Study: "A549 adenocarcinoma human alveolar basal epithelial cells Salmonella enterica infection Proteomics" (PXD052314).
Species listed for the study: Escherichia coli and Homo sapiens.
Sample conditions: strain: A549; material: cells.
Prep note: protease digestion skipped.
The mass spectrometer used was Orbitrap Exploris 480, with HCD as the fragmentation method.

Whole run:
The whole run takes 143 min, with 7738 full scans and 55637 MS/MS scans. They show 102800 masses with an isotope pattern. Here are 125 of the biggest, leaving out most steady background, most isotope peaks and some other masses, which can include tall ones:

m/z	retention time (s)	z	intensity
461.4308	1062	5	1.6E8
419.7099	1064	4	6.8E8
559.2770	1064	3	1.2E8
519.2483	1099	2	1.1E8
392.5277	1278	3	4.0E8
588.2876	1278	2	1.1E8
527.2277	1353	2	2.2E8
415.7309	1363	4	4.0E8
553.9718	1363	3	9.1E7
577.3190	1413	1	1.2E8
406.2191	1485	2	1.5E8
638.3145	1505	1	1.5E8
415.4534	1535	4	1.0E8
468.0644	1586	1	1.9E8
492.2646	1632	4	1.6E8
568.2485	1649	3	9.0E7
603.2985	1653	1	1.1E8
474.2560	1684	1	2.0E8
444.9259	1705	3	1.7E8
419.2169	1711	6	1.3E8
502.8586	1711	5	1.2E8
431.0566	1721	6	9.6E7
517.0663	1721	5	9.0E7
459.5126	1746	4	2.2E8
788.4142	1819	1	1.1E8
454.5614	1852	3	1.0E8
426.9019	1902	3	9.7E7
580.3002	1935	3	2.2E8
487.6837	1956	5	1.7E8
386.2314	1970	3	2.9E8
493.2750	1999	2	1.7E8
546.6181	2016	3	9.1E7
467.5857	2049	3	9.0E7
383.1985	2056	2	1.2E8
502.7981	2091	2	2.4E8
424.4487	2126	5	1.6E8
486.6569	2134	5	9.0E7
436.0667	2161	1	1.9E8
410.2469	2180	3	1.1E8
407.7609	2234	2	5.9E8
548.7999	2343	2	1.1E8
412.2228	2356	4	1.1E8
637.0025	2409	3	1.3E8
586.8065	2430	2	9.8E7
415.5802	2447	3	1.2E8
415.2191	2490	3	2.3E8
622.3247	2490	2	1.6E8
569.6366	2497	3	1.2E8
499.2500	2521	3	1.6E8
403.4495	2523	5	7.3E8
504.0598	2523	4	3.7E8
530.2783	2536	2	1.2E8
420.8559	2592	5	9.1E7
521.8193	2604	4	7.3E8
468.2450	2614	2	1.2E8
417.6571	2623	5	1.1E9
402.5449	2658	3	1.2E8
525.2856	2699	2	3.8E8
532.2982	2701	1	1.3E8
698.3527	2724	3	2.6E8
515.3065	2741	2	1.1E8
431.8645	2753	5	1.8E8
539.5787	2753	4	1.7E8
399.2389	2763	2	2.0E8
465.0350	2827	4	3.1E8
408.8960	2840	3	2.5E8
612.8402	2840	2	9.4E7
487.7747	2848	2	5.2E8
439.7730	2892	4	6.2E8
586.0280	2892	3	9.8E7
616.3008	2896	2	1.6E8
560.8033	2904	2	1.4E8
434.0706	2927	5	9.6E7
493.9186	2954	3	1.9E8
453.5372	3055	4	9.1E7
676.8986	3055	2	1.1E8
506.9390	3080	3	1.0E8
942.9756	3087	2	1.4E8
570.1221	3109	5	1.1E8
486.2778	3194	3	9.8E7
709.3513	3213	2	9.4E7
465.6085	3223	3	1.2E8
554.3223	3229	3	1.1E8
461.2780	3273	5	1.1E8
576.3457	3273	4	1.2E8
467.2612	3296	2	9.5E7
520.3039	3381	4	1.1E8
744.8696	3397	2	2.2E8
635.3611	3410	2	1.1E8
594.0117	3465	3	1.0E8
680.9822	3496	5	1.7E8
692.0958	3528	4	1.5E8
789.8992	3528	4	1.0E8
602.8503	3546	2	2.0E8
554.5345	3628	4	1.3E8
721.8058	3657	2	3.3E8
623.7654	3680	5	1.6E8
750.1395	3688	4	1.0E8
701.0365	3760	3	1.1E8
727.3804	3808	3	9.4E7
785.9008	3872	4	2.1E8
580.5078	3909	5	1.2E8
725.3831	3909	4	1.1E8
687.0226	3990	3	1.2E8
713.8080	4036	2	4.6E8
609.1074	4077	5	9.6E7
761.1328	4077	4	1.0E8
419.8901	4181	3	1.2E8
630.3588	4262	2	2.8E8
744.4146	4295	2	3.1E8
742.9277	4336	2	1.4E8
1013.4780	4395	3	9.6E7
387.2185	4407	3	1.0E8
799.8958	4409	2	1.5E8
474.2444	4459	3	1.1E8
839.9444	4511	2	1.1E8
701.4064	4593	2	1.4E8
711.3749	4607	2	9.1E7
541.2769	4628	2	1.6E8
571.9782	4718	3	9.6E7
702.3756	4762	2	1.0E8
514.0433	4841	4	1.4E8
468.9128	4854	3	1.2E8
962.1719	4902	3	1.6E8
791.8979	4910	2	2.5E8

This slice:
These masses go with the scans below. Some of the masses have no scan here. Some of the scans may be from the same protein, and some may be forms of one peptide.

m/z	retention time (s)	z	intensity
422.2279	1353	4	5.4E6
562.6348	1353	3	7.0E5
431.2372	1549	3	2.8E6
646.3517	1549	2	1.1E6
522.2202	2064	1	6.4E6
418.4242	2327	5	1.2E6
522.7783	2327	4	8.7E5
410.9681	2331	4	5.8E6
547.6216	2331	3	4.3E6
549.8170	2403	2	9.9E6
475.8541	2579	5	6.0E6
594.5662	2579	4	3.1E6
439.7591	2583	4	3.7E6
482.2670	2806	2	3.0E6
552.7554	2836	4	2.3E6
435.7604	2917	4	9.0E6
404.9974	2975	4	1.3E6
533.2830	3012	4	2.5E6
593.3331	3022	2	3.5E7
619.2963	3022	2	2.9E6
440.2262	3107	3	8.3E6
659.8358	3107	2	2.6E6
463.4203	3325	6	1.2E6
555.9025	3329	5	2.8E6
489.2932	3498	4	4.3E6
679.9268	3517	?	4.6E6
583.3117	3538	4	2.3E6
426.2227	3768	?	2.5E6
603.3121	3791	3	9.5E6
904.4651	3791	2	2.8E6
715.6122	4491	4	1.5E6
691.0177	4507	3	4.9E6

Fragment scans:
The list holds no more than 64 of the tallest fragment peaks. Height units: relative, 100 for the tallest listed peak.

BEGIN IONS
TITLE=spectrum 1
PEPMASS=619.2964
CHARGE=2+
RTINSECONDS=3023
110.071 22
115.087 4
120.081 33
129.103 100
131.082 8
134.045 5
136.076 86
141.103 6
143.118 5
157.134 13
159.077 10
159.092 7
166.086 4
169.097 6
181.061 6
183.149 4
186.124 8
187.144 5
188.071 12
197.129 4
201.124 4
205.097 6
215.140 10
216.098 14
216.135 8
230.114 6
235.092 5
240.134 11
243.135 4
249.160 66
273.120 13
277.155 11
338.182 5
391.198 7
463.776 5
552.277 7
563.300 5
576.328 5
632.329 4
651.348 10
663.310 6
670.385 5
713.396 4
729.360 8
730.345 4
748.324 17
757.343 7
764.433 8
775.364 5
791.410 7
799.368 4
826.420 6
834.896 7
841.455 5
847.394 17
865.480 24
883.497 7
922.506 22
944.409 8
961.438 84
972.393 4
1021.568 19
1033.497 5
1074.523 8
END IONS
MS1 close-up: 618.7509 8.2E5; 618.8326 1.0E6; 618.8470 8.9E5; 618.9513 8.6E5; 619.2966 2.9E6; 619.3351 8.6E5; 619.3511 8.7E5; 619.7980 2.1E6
Fragment matches: y1 at 205.097, y5 at 748.324, y6 at 847.394, y7 at 961.438, y8 at 1074.523, b2 at 277.155, b3 at 391.198, b8 at 1033.497, y7-17 at 944.409, a2 at 249.160, imm. Y at 136.076, imm. W at 159.092
First choice: YINVEREEW (95%)
Protein: Eukaryotic initiation factor 4A-I (EIF4A1, P60842) (or a close relative)

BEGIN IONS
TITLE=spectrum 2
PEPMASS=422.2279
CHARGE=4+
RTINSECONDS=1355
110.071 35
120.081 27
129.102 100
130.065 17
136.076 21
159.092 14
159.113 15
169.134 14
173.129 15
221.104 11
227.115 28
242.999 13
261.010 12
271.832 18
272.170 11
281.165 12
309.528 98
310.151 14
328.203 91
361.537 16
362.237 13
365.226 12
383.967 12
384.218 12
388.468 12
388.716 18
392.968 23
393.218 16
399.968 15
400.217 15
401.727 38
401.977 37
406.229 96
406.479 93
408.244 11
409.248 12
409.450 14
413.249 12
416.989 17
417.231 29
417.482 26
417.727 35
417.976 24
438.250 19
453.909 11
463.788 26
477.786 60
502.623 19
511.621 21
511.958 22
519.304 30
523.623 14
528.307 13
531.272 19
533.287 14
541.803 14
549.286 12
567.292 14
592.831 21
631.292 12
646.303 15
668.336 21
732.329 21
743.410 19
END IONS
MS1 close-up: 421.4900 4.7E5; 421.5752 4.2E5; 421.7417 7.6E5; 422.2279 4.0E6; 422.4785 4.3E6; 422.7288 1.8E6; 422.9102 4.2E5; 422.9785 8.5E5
Fragment matches: y2 at 227.115, y5 at 631.292, y6 at 732.329, b5^2+ at 328.203, b6^3+ at 281.165, b7^2+ at 477.786, b8^2+ at 528.307, b9^2+ at 592.831, b10^3+ at 438.250, y3-64 at 310.151, y5-64 at 567.292, y6-64 at 668.336, b8-18^2+ at 519.304, parent-64^4+ at 406.229, parent-18^4+ at 417.727, parent-17^4+ at 417.976, imm. H at 110.071, imm. W at 159.092, parent-64^4+ M+1 at 406.479
First choice: RRKVDWLTEKM[Oxidation]HA (99%)
Protein: Eukaryotic initiation factor 4A-I (EIF4A1, P60842) (or a close relative)

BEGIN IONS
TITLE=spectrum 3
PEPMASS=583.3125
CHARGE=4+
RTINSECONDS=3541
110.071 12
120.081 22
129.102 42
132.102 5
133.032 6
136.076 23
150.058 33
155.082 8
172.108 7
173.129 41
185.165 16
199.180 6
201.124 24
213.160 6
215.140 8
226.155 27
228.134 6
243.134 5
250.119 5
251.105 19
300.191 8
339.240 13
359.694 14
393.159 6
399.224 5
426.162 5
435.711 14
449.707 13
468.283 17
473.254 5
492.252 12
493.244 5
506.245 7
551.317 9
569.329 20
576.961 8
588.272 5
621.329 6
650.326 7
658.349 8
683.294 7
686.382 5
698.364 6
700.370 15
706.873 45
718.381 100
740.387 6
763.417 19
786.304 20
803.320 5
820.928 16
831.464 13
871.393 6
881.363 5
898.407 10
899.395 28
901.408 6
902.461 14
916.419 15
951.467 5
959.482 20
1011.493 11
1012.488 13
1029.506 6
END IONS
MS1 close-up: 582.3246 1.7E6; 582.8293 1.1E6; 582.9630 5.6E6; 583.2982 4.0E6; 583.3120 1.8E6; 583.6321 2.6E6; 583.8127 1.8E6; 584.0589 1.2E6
Fragment matches: y1 at 132.102, y10^2+ at 658.349, y11^2+ at 706.873, y12^2+ at 763.417, y13^2+ at 820.928, y14^2+ at 902.461, y15^2+ at 959.482, b2 at 201.124, b3 at 300.191, y11-17^2+ at 698.364, a2 at 173.129, imm. H at 110.071, imm. Y at 136.076
First choice: SLVINYDLPTNRENYIHRI (99%)
Protein: Eukaryotic initiation factor 4A-I (EIF4A1, P60842) (or a close relative)

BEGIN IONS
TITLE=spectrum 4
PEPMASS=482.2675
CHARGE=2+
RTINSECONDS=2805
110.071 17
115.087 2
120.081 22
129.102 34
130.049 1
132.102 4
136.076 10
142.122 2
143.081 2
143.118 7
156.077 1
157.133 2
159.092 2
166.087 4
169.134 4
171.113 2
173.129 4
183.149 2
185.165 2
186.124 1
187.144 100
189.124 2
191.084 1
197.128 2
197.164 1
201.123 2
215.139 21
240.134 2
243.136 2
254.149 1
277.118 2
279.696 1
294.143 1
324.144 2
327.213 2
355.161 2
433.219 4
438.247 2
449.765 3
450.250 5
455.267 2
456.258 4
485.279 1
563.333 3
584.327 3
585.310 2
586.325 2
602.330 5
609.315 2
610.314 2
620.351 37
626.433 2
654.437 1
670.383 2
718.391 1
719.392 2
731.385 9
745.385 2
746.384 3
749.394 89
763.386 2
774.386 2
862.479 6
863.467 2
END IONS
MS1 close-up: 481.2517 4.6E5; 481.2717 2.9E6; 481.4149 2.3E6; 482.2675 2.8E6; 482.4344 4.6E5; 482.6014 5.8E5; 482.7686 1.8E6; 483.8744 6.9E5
Fragment matches: y1 at 166.087, y2 at 294.143, y3 at 450.250, y4 at 563.333, y5 at 620.351, y6 at 749.394, y7 at 862.479, b2 at 215.139, b6 at 670.383, y2-17 at 277.118, y3-17 at 433.219, y6-18 at 731.385, b2-18 at 197.128, a2 at 187.144, int GI-28 at 143.118, int GI at 171.113, int LE at 243.136, int GIR at 327.213, int EGIR at 456.258, imm. F at 120.081
First choice: TLEGIRQF (99%)
Protein: Eukaryotic initiation factor 4A-I (EIF4A1, P60842)

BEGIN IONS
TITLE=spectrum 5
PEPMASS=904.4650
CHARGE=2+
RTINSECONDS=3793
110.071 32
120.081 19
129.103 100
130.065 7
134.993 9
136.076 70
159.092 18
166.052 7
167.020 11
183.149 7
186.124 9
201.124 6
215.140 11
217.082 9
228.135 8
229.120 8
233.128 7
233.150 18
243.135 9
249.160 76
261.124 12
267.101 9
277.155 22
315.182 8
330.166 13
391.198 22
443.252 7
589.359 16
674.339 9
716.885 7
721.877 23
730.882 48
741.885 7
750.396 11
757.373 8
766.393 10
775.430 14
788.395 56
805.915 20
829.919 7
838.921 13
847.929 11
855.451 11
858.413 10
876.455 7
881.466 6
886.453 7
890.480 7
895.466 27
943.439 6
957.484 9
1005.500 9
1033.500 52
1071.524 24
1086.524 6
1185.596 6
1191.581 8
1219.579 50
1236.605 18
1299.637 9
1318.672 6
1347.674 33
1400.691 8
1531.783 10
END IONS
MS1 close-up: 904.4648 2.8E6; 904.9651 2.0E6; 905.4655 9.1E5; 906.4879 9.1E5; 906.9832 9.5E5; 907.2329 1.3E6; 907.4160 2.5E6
Compared with scan 1, the neutral mass is about 570.34 Da heavier. Recurring here: that scan's b2, b3 and b8. Shifted by that mass: that scan's y1 to 775.430 (y6 here), y5 to 1318.672 (y10 here), y7 to 1531.783 (y12 here).
Fragment matches: y2 at 233.150, y5 at 589.359, y6 at 775.430, y10 at 1318.672, y12 at 1531.783, y12^2+ at 766.393, b2 at 277.155, b3 at 391.198, b8 at 1033.500, b9 at 1219.579, b10 at 1347.674, b10^2+ at 674.339, b11^2+ at 730.882, b12^2+ at 788.395, b13^2+ at 838.921, y2-18 at 215.140, y3-18 at 330.166, y4-18 at 443.252, b7-18 at 886.453, b11-18^2+ at 721.877, b13-18^2+ at 829.919, a2 at 249.160, a8 at 1005.500, a9 at 1191.581, parent-18^2+ at 895.466, int VE-28 at 201.124, int DT at 217.082, int IN at 228.135, int VE at 229.120, int WK at 315.182, imm. Y at 136.076, imm. W at 159.092
First choice: YINVEREEWKLDTL (99%)
Protein: Eukaryotic initiation factor 4A-I (EIF4A1, P60842) (or a close relative)

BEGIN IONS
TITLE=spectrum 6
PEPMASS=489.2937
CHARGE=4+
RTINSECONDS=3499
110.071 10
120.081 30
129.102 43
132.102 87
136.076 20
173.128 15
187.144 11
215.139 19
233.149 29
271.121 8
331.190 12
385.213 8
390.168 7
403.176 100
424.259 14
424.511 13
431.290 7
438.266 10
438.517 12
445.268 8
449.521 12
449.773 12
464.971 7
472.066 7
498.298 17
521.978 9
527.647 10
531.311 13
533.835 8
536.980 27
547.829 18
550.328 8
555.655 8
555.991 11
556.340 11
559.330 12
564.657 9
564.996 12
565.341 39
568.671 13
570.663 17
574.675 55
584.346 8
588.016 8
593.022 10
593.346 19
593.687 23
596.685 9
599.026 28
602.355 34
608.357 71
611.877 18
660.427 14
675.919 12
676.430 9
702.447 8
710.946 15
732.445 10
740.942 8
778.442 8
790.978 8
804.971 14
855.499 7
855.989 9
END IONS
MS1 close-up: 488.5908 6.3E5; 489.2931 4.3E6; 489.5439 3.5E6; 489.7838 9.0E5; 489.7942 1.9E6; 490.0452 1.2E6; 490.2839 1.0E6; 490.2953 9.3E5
Fragment matches: y1 at 132.102, y2 at 233.149, y14^3+ at 556.340, b3 at 403.176, b6^2+ at 385.213, b8^2+ at 498.298, b9^2+ at 547.829, b10^2+ at 611.877, b11^2+ at 675.919, b13^2+ at 804.971, b13^3+ at 536.980, b14^3+ at 574.675, b15^3+ at 608.357, y2-18 at 215.139, b2-17 at 271.121
First choice: MRDPIRILVKKEELTL (99%)
Protein: Eukaryotic initiation factor 4A-I (EIF4A1, P60842) (or a close relative)

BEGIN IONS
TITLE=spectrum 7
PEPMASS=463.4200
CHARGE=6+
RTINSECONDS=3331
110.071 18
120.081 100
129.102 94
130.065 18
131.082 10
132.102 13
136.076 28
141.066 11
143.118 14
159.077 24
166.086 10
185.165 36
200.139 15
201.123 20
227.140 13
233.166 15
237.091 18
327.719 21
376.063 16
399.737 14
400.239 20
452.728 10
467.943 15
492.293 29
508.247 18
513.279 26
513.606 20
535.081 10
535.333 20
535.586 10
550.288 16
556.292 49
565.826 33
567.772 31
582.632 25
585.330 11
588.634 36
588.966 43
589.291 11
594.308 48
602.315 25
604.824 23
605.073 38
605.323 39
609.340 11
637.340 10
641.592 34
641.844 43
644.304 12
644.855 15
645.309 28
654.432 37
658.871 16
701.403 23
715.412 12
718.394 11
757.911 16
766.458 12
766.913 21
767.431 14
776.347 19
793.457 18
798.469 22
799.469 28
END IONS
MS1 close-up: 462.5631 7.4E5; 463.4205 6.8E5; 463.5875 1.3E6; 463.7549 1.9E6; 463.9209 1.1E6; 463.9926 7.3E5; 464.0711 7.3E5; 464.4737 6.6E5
Fragment matches: y1 at 166.086, y4 at 508.247, y5 at 645.309, y6 at 776.347, y7^2+ at 452.728, y9^2+ at 567.772, b8-17^2+ at 492.293, a2 at 185.165, imm. H at 110.071, imm. F at 120.081
First choice: VIFINTRRKVDWLTEKMHARDF (45%); or VIFLNTRRKVDWLTEKMHARDF (45%)
Protein: Eukaryotic initiation factor 4A-I (EIF4A1, P60842) (or a close relative)

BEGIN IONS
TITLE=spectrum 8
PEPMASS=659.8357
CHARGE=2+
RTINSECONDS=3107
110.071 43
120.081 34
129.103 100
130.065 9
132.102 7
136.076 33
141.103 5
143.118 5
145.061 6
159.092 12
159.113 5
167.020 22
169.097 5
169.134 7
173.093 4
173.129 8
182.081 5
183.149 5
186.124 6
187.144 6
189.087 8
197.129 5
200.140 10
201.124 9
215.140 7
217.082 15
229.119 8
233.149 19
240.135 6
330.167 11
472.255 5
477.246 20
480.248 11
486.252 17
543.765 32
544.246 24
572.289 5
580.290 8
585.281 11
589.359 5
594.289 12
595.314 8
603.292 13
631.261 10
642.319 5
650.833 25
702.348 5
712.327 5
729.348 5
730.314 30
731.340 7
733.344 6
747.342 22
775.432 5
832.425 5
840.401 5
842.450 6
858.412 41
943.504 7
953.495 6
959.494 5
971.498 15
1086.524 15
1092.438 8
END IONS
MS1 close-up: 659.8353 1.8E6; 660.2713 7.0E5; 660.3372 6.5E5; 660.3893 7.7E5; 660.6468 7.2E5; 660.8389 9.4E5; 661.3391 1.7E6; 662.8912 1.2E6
Relative to scan 5, this peptide measures about 489.26 Da lighter. Shared peaks include that scan's y2, y5 and y6. Shifted by that mass, divided by the ion's charge: that scan's b9 to 730.314 (b5 here), b10 to 858.412 (b6 here), b11^2+ to 486.252 (b7^2+ here), b12^2+ to 543.765 (b8^2+ here), b13^2+ to 594.289 (b9^2+ here).
Fragment matches: y1 at 132.102, y2 at 233.149, y5 at 589.359, y6 at 775.432, y9^2+ at 595.314, b5 at 730.314, b6 at 858.412, b7 at 971.498, b7^2+ at 486.252, b8 at 1086.524, b8^2+ at 543.765, b9^2+ at 594.289, y2-18 at 215.140, y3-18 at 330.167, b6-18 at 840.401, b7-18 at 953.495, b7-18^2+ at 477.246, b9-18^2+ at 585.281, a7 at 943.504, parent-18^2+ at 650.833, imm. W at 159.092
First choice: EREEWKLDTL (99%)
Protein: Eukaryotic initiation factor 4A-I (EIF4A1, P60842) (or a close relative)

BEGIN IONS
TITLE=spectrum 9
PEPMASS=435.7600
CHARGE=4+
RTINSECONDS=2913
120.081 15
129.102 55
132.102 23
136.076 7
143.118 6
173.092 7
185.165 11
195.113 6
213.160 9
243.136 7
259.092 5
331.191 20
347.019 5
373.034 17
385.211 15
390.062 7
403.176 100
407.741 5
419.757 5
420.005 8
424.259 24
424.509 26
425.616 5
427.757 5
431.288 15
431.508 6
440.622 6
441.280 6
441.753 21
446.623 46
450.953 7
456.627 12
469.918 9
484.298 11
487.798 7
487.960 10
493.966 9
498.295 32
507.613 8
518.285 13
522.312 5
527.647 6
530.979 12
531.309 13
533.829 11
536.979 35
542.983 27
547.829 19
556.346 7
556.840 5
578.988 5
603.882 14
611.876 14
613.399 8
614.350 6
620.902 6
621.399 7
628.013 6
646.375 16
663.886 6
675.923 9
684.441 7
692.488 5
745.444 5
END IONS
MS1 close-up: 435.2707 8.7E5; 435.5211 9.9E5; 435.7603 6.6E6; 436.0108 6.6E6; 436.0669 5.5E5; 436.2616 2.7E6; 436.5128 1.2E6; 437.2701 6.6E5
Compared with scan 6, this peptide measures about 214.13 Da lighter. The peaks in common include scan 6's b3, b6^2+, b8^2+, b9^2+, b10^2+, b11^2+, b13^3+ and y1.
Fragment matches: y1 at 132.102, y4 at 518.285, y5 at 646.375, y6 at 745.444, y10^2+ at 620.902, y11^3+ at 446.623, b3 at 403.176, b6^2+ at 385.211, b7^2+ at 441.753, b8^2+ at 498.295, b9^2+ at 547.829, b10^2+ at 611.876, b11^2+ at 675.923, b11^3+ at 450.953, b12^3+ at 493.966, b13^3+ at 536.979, y2-18 at 243.136, parent-17^4+ at 431.508, int LV-28 at 185.165, int LV at 213.160, int EE at 259.092, y10^2+ M+1 at 621.399
First choice: MRDPIRILVKKEEL (99%)
Protein: Eukaryotic initiation factor 4A-I (EIF4A1, P60842) (or a close relative)

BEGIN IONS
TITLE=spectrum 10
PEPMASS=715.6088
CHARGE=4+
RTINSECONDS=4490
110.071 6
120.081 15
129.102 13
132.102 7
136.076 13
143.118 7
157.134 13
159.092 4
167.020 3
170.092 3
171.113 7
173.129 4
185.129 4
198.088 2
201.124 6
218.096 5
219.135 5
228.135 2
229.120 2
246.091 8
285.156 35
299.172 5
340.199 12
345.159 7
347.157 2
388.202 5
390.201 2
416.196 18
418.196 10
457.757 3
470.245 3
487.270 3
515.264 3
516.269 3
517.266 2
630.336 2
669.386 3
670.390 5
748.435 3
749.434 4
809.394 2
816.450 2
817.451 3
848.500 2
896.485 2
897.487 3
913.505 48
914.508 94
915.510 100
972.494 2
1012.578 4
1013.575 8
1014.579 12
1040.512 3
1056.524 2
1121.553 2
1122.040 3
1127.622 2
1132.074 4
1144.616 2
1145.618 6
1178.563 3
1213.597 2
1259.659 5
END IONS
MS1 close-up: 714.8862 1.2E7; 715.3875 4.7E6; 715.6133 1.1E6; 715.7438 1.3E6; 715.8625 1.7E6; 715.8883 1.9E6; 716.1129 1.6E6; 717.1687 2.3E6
Fragment matches: y1 at 132.102, y2 at 219.135, b2 at 185.129, b3 at 299.172, b6 at 630.336, b19^2+ at 1132.074, b20^2+ at 1213.597, y2-18 at 201.124, a2 at 157.134, imm. F at 120.081, imm. Y at 136.076
First choice: AINMVTEEDKRTLRDIETFYNTSI (90%)
Protein: Eukaryotic initiation factor 4A-I (EIF4A1, P60842)

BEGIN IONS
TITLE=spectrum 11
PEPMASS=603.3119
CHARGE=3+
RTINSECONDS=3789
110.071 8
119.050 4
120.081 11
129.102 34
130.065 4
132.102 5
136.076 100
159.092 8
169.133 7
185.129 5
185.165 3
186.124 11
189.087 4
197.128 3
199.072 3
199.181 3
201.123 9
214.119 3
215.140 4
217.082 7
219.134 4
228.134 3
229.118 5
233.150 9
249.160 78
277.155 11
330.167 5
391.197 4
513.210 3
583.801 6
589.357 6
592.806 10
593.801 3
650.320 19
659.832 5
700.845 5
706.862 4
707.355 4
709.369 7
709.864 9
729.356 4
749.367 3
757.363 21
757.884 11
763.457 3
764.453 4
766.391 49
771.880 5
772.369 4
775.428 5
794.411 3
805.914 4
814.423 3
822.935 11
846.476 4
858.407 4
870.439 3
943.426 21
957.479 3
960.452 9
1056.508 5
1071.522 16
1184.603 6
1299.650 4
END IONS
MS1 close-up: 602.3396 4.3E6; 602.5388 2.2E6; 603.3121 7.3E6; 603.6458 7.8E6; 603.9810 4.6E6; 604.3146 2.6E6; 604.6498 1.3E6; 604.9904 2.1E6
Same neutral mass as scan 5, at another charge and at about the same time. Shared peaks include scan 5's b2, b3, y2, y5, y6 and y12^2+.
Fragment matches: y1 at 132.102, y2 at 233.150, y5 at 589.357, y6 at 775.428, y10^2+ at 659.832, y11^2+ at 709.369, y12^2+ at 766.391, y13^2+ at 822.935, b2 at 277.155, b3 at 391.197, y2-18 at 215.140, y3-18 at 330.167, y12-17^2+ at 757.884, y13-17^2+ at 814.423, a2 at 249.160, int NV-28 at 186.124, int DT-28 at 189.087, int DT-18 at 199.072, int VE-28 at 201.123, int NV at 214.119, int DT at 217.082, int IN at 228.134, int VE at 229.118, imm. Y at 136.076, imm. W at 159.092, y11^2+ M+1 at 709.864
First choice: YINVEREEWKLDTL (99%)
Protein: Eukaryotic initiation factor 4A-I (EIF4A1, P60842) (or a close relative)

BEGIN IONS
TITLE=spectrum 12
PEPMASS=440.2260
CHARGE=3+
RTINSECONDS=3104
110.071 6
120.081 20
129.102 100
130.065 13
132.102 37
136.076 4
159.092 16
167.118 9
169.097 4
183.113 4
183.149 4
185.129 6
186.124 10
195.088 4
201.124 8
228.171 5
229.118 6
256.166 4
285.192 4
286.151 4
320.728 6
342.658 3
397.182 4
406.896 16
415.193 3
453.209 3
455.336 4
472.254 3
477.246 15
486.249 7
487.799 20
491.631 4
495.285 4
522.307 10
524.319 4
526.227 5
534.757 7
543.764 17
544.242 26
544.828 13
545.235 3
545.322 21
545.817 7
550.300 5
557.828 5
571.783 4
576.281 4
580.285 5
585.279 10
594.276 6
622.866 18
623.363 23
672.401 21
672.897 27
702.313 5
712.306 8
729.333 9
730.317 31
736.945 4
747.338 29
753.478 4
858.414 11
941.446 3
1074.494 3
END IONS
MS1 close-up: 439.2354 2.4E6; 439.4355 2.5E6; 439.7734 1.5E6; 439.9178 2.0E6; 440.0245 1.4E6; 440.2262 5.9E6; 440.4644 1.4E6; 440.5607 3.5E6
Same neutral mass as scan 8, at another charge and at about the same time. Recurring here: scan 8's b5, b6, b7^2+, b8^2+ and y1.
Fragment matches: y1 at 132.102, b2 at 286.151, b3 at 415.193, b4 at 544.242, b5 at 730.317, b6 at 858.414, b7^2+ at 486.249, b8^2+ at 543.764, b3-18 at 397.182, b4-18 at 526.227, b5-18 at 712.306, b7-18^2+ at 477.246, b8-18^2+ at 534.757, b9-18^2+ at 585.279, imm. W at 159.092
First choice: EREEWKLDTL (99%)
Protein: Eukaryotic initiation factor 4A-I (EIF4A1, P60842) (or a close relative)

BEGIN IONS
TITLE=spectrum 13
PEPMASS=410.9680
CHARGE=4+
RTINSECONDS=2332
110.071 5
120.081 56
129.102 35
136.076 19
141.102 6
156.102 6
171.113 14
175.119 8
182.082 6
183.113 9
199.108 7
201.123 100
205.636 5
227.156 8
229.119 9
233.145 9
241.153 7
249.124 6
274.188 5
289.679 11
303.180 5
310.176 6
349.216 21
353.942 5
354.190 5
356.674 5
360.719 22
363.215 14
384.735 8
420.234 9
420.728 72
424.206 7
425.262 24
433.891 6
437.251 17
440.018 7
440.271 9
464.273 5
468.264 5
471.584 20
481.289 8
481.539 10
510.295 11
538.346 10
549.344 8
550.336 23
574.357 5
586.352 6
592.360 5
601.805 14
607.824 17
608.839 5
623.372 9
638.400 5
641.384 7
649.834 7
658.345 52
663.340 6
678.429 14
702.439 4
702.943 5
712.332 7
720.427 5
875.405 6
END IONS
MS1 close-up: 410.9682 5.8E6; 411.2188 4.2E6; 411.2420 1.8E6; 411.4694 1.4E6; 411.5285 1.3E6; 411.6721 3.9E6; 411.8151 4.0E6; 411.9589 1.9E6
Fragment matches: y3 at 425.262, y4 at 538.346, y9^2+ at 607.824, y10^2+ at 658.345, y11^3+ at 471.584, y11^4+ at 353.942, b2 at 229.119, y10-17^2+ at 649.834, a2 at 201.123, int PTNREN at 712.332, imm. H at 110.071, imm. Y at 136.076, y11^4+ M+1 at 354.190
First choice: DLPTNRENYIHRI (90%)
Protein: Eukaryotic initiation factor 4A-I (EIF4A1, P60842) (or a close relative)

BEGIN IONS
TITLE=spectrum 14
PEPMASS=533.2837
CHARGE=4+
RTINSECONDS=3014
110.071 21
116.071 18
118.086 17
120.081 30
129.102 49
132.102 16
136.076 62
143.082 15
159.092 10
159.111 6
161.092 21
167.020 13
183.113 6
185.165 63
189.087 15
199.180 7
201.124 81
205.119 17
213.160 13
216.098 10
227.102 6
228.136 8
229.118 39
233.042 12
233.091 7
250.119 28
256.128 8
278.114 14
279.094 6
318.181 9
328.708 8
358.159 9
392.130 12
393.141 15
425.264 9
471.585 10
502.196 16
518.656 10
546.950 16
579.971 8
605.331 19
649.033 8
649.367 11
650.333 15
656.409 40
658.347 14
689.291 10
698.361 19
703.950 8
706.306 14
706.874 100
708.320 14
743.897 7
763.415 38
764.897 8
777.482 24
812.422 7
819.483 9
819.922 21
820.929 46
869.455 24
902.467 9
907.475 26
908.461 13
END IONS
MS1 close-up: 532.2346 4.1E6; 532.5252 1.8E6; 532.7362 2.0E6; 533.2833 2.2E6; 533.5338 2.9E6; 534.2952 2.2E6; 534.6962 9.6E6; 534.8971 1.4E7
Relative to scan 3, the neutral mass is about 200.12 Da lighter. Shared peaks include scan 3's y1, y11^2+, y12^2+, y13^2+ and y14^2+.
Fragment matches: y1 at 132.102, y3 at 425.264, y11^2+ at 706.874, y11^3+ at 471.585, y12^2+ at 763.415, y13^2+ at 820.929, y14^2+ at 902.467, b2 at 213.160, y11-17^2+ at 698.361, y13-17^2+ at 812.422, a2 at 185.165, int NYD at 393.141, imm. H at 110.071, imm. Y at 136.076
First choice: VINYDLPTNRENYIHRI (99%)
Protein: Eukaryotic initiation factor 4A-I (EIF4A1, P60842) (or a close relative)

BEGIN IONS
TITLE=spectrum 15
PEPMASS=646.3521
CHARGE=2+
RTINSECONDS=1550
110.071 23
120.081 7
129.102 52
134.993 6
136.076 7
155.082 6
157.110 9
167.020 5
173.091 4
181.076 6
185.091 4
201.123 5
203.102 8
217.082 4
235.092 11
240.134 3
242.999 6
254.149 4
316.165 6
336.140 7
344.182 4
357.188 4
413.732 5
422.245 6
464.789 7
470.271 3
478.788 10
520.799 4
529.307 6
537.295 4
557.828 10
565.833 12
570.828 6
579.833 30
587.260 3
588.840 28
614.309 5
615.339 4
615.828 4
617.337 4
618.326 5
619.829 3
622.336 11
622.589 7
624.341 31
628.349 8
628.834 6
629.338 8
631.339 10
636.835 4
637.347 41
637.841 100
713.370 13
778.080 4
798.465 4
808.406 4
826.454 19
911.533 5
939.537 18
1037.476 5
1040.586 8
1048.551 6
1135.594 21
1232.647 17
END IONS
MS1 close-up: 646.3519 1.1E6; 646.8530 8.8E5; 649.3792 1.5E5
Fragment matches: y2 at 235.092, y3 at 336.140, y10 at 1048.551, y11 at 1135.594, b6 at 631.339, b6^2+ at 316.165, b8^2+ at 422.245, b9^2+ at 478.788, b10^2+ at 529.307, b11^2+ at 579.833, y2-18 at 217.082, b6-17 at 614.309, b7-17 at 713.370, b7-17^2+ at 357.188, b8-17 at 826.454, b8-17^2+ at 413.732, b9-17 at 939.537, b9-17^2+ at 470.271, b10-17 at 1040.586, b10-17^2+ at 520.799, b11-18^2+ at 570.828, parent-18^2+ at 637.347, parent-17^2+ at 637.841, int TT-18 at 185.091, int TT at 203.102
First choice: RSGSSRVLITTD (99%)
Protein: Eukaryotic initiation factor 4A-I (EIF4A1, P60842) (or a close relative)

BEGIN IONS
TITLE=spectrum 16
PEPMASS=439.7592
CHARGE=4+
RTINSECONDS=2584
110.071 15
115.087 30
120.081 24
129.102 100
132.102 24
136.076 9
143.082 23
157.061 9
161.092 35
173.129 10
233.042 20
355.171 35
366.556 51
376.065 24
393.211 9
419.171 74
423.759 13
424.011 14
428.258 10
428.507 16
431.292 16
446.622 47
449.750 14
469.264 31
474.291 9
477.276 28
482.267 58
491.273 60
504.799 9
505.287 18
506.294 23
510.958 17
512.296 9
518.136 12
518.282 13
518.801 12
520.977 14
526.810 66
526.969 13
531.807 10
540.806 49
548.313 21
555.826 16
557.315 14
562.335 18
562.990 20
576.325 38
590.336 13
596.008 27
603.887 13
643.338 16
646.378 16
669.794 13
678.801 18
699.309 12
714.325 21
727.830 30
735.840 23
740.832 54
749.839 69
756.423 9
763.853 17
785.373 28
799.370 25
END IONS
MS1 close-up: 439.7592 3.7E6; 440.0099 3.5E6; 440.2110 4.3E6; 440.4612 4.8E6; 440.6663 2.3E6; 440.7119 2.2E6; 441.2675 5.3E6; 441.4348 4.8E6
Against scan 9, the neutral mass is about 16.00 Da heavier. Shared peaks include that scan's y1, y4, y5 and y11^3+. Shifted by that mass, divided by the ion's charge: scan 9's b3 to 419.171, b6^2+ to 393.211, b7^2+ to 449.750, b8^2+ to 506.294, b9^2+ to 555.826.
Fragment matches: y1 at 132.102, y4 at 518.282, y5 at 646.378, y11^3+ at 446.622, b3 at 419.171, b6^2+ at 393.211, b7^2+ at 449.750, b8^2+ at 506.294, b9^2+ at 555.826, b3-64 at 355.171, parent-64^4+ at 423.759, parent-64^4+ M+1 at 424.011
First choice: M[Oxidation]RDPIRILVKKEEL (90%)
Protein: Eukaryotic initiation factor 4A-I (EIF4A1, P60842) (or a close relative)

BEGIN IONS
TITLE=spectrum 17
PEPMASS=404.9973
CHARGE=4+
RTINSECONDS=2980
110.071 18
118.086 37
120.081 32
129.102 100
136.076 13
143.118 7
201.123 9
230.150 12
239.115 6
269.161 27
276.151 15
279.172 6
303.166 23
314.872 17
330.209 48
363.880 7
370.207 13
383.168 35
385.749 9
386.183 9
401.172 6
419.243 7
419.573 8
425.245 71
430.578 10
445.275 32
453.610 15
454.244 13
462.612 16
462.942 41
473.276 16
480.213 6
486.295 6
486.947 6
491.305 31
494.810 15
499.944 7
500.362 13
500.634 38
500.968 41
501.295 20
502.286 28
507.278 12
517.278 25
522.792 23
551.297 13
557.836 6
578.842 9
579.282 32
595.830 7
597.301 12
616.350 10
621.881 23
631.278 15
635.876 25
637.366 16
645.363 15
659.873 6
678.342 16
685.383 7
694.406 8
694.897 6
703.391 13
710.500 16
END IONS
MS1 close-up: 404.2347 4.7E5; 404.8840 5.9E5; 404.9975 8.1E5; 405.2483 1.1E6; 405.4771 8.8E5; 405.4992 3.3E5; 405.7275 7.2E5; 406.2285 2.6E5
Fragment matches: y1 at 118.086, y4 at 500.362, y6 at 710.500, y8^2+ at 491.305, y11^2+ at 694.406, b2 at 230.150, b7^2+ at 454.244, b7^3+ at 303.166, b10^2+ at 637.366, b10^3+ at 425.245, b11^3+ at 462.942, b12^3+ at 500.634, b11-17^2+ at 685.383, imm. F at 120.081, b12^3+ M+1 at 500.968
First choice: TKKFMRDPIRILV (99%)
Protein: Eukaryotic initiation factor 4A-I (EIF4A1, P60842) (or a close relative)

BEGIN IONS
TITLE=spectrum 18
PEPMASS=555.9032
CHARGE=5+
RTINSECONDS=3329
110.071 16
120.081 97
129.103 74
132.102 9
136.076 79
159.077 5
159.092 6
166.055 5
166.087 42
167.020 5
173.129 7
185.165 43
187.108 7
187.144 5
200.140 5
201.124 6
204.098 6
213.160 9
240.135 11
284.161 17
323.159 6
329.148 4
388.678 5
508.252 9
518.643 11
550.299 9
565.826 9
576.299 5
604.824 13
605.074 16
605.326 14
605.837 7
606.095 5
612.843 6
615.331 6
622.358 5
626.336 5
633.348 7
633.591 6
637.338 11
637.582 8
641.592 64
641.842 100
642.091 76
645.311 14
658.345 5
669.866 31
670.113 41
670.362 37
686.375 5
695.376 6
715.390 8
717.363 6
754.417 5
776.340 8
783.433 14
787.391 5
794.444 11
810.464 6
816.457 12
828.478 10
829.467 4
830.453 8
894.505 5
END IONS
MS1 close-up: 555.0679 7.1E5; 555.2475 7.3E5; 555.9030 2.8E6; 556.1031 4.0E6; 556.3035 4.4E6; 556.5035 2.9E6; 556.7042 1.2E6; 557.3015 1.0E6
Fragment matches: y1 at 166.087, y4 at 508.252, y5 at 645.311, y5^2+ at 323.159, y6^2+ at 388.678, b2 at 213.160, a2 at 185.165, imm. H at 110.071, imm. F at 120.081, imm. W at 159.092
First choice: VIFINTRRKVDWLTEKMHARDF (45%); or VIFLNTRRKVDWLTEKMHARDF (45%)
Protein: Eukaryotic initiation factor 4A-I (EIF4A1, P60842) (or a close relative)

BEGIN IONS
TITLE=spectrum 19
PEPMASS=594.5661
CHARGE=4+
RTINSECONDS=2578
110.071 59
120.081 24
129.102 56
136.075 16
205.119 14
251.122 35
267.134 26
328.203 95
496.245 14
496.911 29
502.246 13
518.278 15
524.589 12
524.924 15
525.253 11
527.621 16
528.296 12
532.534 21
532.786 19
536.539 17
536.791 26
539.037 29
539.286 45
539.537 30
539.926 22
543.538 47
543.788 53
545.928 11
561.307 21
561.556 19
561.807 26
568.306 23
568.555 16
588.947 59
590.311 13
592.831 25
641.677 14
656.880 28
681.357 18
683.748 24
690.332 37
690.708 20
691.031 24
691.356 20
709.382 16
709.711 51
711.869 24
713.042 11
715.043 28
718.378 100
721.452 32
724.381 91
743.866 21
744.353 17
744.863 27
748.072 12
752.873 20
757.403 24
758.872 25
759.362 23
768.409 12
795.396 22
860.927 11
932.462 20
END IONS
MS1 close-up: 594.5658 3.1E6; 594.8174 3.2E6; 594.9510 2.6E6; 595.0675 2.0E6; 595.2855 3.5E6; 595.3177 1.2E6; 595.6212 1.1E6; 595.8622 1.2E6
Fragment matches: y2 at 205.119, y7 at 795.396, y8 at 932.462, y14^2+ at 860.927, b5^2+ at 328.203, b9^2+ at 592.831, b10^2+ at 656.880, b12^3+ at 527.621, b15^3+ at 641.677, b17^3+ at 724.381, b18^3+ at 757.403, parent-17^4+ at 590.311, int MHAR at 496.245, imm. H at 110.071, imm. F at 120.081
First choice: RRKVDWLTEKMHARDFTVS (99%)
Protein: Eukaryotic initiation factor 4A-I (EIF4A1, P60842) (or a close relative)

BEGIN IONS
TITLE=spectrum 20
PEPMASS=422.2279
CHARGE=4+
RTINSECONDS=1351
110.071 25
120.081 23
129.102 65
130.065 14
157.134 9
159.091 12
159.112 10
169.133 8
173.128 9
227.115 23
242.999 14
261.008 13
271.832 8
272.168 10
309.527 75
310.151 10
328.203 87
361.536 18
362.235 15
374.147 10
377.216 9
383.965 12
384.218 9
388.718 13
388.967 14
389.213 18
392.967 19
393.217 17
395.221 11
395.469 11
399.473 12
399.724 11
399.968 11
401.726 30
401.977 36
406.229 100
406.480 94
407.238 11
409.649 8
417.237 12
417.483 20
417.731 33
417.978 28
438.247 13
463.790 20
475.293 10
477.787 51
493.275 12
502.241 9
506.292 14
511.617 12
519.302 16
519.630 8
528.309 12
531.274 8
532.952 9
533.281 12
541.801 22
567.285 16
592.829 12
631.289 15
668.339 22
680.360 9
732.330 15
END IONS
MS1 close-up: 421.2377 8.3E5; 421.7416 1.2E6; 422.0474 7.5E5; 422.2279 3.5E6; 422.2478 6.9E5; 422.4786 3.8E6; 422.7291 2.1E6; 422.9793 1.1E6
The same precursor as scan 2 and at about the same time. Recurring here: that scan's b5^2+, b7^2+, b8^2+, b9^2+, b10^3+, y2, y5 and y6.
Fragment matches: y2 at 227.115, y3 at 374.147, y4 at 502.241, y5 at 631.289, y6 at 732.330, b5^2+ at 328.203, b7^2+ at 477.787, b8^2+ at 528.309, b9^2+ at 592.829, b10^3+ at 438.247, b12^3+ at 532.952, y3-64 at 310.151, y5-64 at 567.285, y6-64 at 668.339, b8-18^2+ at 519.302, parent-64^4+ at 406.229, parent-18^4+ at 417.731, parent-17^4+ at 417.978, imm. H at 110.071, imm. W at 159.091, parent-64^4+ M+1 at 406.480
First choice: RRKVDWLTEKM[Oxidation]HA (99%)
Protein: Eukaryotic initiation factor 4A-I (EIF4A1, P60842) (or a close relative)

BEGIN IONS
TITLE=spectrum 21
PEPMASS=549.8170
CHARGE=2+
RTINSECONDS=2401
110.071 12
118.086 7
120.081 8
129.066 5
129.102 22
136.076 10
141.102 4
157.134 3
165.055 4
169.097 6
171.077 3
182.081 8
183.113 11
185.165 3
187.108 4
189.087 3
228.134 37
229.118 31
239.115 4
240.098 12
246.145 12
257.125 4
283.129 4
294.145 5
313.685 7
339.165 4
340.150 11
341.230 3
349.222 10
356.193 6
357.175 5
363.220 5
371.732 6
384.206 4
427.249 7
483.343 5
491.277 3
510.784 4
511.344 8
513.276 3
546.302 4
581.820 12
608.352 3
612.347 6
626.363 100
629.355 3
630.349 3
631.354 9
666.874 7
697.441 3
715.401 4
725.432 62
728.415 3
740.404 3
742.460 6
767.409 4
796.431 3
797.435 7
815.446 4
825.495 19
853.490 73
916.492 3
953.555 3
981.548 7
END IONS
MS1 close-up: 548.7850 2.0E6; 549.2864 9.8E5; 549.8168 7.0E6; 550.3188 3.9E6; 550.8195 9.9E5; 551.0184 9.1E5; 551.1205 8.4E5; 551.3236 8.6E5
Fragment matches: y1 at 118.086, y2 at 246.145, b3 at 341.230, b6 at 626.363, b6^2+ at 313.685, b7 at 725.432, b7^2+ at 363.220, b8 at 853.490, b8^2+ at 427.249, b9 at 981.548, b9^2+ at 491.277, y2-18 at 228.134, y2-17 at 229.118, y3-18 at 356.193, y3-17 at 357.175, b6-18 at 608.352, a2 at 157.134, a7 at 697.441, a8 at 825.495, a9 at 953.555, int QQ at 257.125
First choice: LARGIDVQQV (99%)
Protein: Eukaryotic initiation factor 4A-I (EIF4A1, P60842) (or a close relative)

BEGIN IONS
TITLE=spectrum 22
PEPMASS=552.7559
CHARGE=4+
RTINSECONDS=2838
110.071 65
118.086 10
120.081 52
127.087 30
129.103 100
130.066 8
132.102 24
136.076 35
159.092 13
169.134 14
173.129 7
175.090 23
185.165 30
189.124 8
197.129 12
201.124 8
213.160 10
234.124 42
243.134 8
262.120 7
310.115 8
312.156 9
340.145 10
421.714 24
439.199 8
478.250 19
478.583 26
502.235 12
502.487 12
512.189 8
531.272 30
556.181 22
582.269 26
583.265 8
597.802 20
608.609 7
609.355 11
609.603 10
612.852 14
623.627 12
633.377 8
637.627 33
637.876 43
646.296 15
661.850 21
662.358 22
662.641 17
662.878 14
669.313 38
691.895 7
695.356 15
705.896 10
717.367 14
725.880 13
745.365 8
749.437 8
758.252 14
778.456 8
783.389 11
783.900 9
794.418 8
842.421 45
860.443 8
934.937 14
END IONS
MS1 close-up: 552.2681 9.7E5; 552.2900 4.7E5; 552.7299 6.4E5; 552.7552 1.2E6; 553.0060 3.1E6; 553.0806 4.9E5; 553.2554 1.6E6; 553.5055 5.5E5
Fragment matches: y4 at 582.269, y5 at 695.356, y6 at 794.418, y9^2+ at 597.802, y10^2+ at 661.850, y11^2+ at 725.880, y12^2+ at 783.389, y15^2+ at 934.937, y15^3+ at 623.627, y16^3+ at 669.313, y16^4+ at 502.235, b3 at 340.145, b5 at 512.189, b7 at 758.252, y11-17^2+ at 717.367, a2 at 175.090, int HGD at 310.115, imm. H at 110.071, imm. F at 120.081, y16^4+ M+1 at 502.487, y10^2+ M+1 at 662.358
First choice: AMHGDMDQKERDVIMREF (99%)
Protein: Eukaryotic initiation factor 4A-I (EIF4A1, P60842)

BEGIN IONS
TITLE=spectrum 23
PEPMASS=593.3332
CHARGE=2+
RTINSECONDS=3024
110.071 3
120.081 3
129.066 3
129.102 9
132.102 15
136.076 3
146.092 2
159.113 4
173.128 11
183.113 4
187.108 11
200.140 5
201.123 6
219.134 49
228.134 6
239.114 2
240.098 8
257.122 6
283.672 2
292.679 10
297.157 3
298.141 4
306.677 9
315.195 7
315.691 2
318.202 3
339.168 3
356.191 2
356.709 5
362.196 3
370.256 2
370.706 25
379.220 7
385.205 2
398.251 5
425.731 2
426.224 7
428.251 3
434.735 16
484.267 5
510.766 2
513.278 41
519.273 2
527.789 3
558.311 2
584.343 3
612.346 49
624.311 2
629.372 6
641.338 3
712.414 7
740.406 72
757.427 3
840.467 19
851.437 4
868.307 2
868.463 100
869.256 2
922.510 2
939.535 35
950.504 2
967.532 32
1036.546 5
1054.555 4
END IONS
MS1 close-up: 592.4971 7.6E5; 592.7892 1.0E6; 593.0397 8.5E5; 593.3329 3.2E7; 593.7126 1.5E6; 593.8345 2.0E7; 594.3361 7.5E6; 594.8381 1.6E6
Fragment matches: y1 at 132.102, y2 at 219.134, y3 at 318.202, b4 at 398.251, b5 at 513.278, b6 at 612.346, b6^2+ at 306.677, b7 at 740.406, b7^2+ at 370.706, b8 at 868.463, b8^2+ at 434.735, b9 at 967.532, b9^2+ at 484.267, b10 at 1054.555, b10^2+ at 527.789, y2-18 at 201.123, y4-18 at 428.251, b7-17^2+ at 362.196, b8-17 at 851.437, b8-18^2+ at 425.731, b8-17^2+ at 426.224, b9-17 at 950.504, b10-18 at 1036.546, b10-17^2+ at 519.273, a4 at 370.256, a7 at 712.414, a8 at 840.467, a9 at 939.535, int VS-28 at 159.113, int VS at 187.108, int VQ-28 at 200.140, int VQ at 228.134, int QQ at 257.122, int VQQ at 356.191, int GIDV at 385.205
First choice: ARGIDVQQVSL (95%)
Protein: Eukaryotic initiation factor 4A-I (EIF4A1, P60842) (or a close relative)

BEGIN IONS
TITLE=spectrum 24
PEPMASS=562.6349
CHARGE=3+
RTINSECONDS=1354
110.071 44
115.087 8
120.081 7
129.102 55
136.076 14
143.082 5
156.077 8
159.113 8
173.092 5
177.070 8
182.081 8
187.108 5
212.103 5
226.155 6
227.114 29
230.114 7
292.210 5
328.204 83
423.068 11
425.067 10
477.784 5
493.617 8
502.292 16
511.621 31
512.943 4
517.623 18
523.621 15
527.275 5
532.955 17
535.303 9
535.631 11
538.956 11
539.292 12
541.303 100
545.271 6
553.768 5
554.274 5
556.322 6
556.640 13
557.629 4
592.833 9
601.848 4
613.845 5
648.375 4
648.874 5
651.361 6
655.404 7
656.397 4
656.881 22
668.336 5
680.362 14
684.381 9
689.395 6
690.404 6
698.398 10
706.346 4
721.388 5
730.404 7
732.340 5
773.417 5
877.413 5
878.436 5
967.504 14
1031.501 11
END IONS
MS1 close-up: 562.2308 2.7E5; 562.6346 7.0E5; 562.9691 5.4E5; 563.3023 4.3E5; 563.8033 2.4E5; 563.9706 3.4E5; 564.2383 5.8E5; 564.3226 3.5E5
Same neutral mass as scan 2, in a different charge state and at about the same time. Shared peaks include scan 2's b5^2+, b7^2+, b9^2+, y2 and y6.
Fragment matches: y2 at 227.114, y6 at 732.340, y8 at 1031.501, b5 at 655.404, b5^2+ at 328.204, b7^2+ at 477.784, b9^2+ at 592.833, b10^2+ at 656.881, b11^2+ at 730.404, y6-64 at 668.336, y8-64 at 967.504, b10-17^2+ at 648.375, b11-18^2+ at 721.388, parent-64^3+ at 541.303, parent-18^3+ at 556.640, imm. H at 110.071, b10-17^2+ M+1 at 648.874
First choice: RRKVDWLTEKM[Oxidation]HA (90%)
Protein: Eukaryotic initiation factor 4A-I (EIF4A1, P60842) (or a close relative)

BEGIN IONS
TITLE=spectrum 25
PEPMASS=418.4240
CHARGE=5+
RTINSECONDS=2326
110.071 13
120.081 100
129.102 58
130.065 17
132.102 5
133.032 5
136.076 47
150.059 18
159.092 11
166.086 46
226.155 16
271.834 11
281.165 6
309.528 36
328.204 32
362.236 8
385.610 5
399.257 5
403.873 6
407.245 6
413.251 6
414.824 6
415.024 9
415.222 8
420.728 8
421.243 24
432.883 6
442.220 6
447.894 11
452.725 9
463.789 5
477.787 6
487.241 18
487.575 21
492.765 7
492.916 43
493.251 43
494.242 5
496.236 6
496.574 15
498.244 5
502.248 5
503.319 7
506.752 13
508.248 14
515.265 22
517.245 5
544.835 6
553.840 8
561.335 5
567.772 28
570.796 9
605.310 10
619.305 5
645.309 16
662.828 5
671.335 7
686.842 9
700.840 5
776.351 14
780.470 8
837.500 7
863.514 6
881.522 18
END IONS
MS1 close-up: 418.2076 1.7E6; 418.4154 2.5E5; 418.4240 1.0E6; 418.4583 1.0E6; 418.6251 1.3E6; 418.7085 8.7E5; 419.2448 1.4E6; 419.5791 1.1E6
Against scan 19, the neutral mass is about 287.15 Da lighter. The peaks in common include that scan's b5^2+. Moved by the same mass: that scan's y7 to 508.248 (y4 here), y8 to 645.309 (y5 here).
Fragment matches: y1 at 166.086, y4 at 508.248, y5 at 645.309, y6 at 776.351, y7^2+ at 452.725, y8^2+ at 517.245, y9^2+ at 567.772, b5^2+ at 328.204, b6^2+ at 421.243, b6^3+ at 281.165, b7^2+ at 477.787, parent-18^5+ at 414.824, imm. H at 110.071, imm. F at 120.081, imm. W at 159.092, parent-18^5+ M+1 at 415.024, parent-18^5+ M+2 at 415.222
First choice: RRKVDWLTEKMHARDF (99%)
Protein: Eukaryotic initiation factor 4A-I (EIF4A1, P60842) (or a close relative)

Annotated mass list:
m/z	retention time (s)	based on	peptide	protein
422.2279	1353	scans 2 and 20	RRKVDWLTEKM[Oxidation]HA	EIF4A1 (or a close relative)
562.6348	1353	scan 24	RRKVDWLTEKM[Oxidation]HA	EIF4A1 (or a close relative)
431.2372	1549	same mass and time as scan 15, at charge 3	RSGSSRVLITTD	EIF4A1 (or a close relative)
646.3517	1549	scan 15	RSGSSRVLITTD	EIF4A1 (or a close relative)
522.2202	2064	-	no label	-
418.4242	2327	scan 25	RRKVDWLTEKMHARDF	EIF4A1 (or a close relative)
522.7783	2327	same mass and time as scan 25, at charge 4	RRKVDWLTEKMHARDF	EIF4A1 (or a close relative)
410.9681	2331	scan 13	DLPTNRENYIHRI	EIF4A1 (or a close relative)
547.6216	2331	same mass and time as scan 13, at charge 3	DLPTNRENYIHRI	EIF4A1 (or a close relative)
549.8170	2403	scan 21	LARGIDVQQV	EIF4A1 (or a close relative)
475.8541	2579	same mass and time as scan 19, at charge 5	RRKVDWLTEKMHARDFTVS	EIF4A1 (or a close relative)
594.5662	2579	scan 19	RRKVDWLTEKMHARDFTVS	EIF4A1 (or a close relative)
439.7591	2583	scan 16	M[Oxidation]RDPIRILVKKEEL	EIF4A1 (or a close relative)
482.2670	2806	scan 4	TLEGIRQF	EIF4A1
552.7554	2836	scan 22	AMHGDMDQKERDVIMREF	EIF4A1
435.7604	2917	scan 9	MRDPIRILVKKEEL	EIF4A1 (or a close relative)
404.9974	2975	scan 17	TKKFMRDPIRILV	EIF4A1 (or a close relative)
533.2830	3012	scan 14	VINYDLPTNRENYIHRI	EIF4A1 (or a close relative)
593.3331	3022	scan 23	ARGIDVQQVSL	EIF4A1 (or a close relative)
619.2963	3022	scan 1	YINVEREEW	EIF4A1 (or a close relative)
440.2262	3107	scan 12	EREEWKLDTL	EIF4A1 (or a close relative)
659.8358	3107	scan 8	EREEWKLDTL	EIF4A1 (or a close relative)
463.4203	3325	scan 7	VIFINTRRKVDWLTEKMHARDF (I or L uncertain)	EIF4A1 (or a close relative)
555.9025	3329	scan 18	VIFINTRRKVDWLTEKMHARDF (I or L uncertain)	EIF4A1 (or a close relative)
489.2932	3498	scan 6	MRDPIRILVKKEELTL	EIF4A1 (or a close relative)
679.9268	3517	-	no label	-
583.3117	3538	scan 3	SLVINYDLPTNRENYIHRI	EIF4A1 (or a close relative)
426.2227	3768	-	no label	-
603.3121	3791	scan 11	YINVEREEWKLDTL	EIF4A1 (or a close relative)
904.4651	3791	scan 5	YINVEREEWKLDTL	EIF4A1 (or a close relative)
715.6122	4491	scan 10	AINMVTEEDKRTLRDIETFYNTSI	EIF4A1
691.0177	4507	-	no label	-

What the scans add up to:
- Scans 1, 2, 3, 4, 5, 6, 7, 8, 9, 10, 11, 12, 13, 14, 15, 16, 17, 18, 19, 20, 21, 22, 23, 24 and 25: 19 peptides of Eukaryotic initiation factor 4A-I (EIF4A1, P60842). These scans cover residues 224-263, 276-330, 332-360 and 372-395 of its 406 residues. 16 of the peptides could also come from a close relative.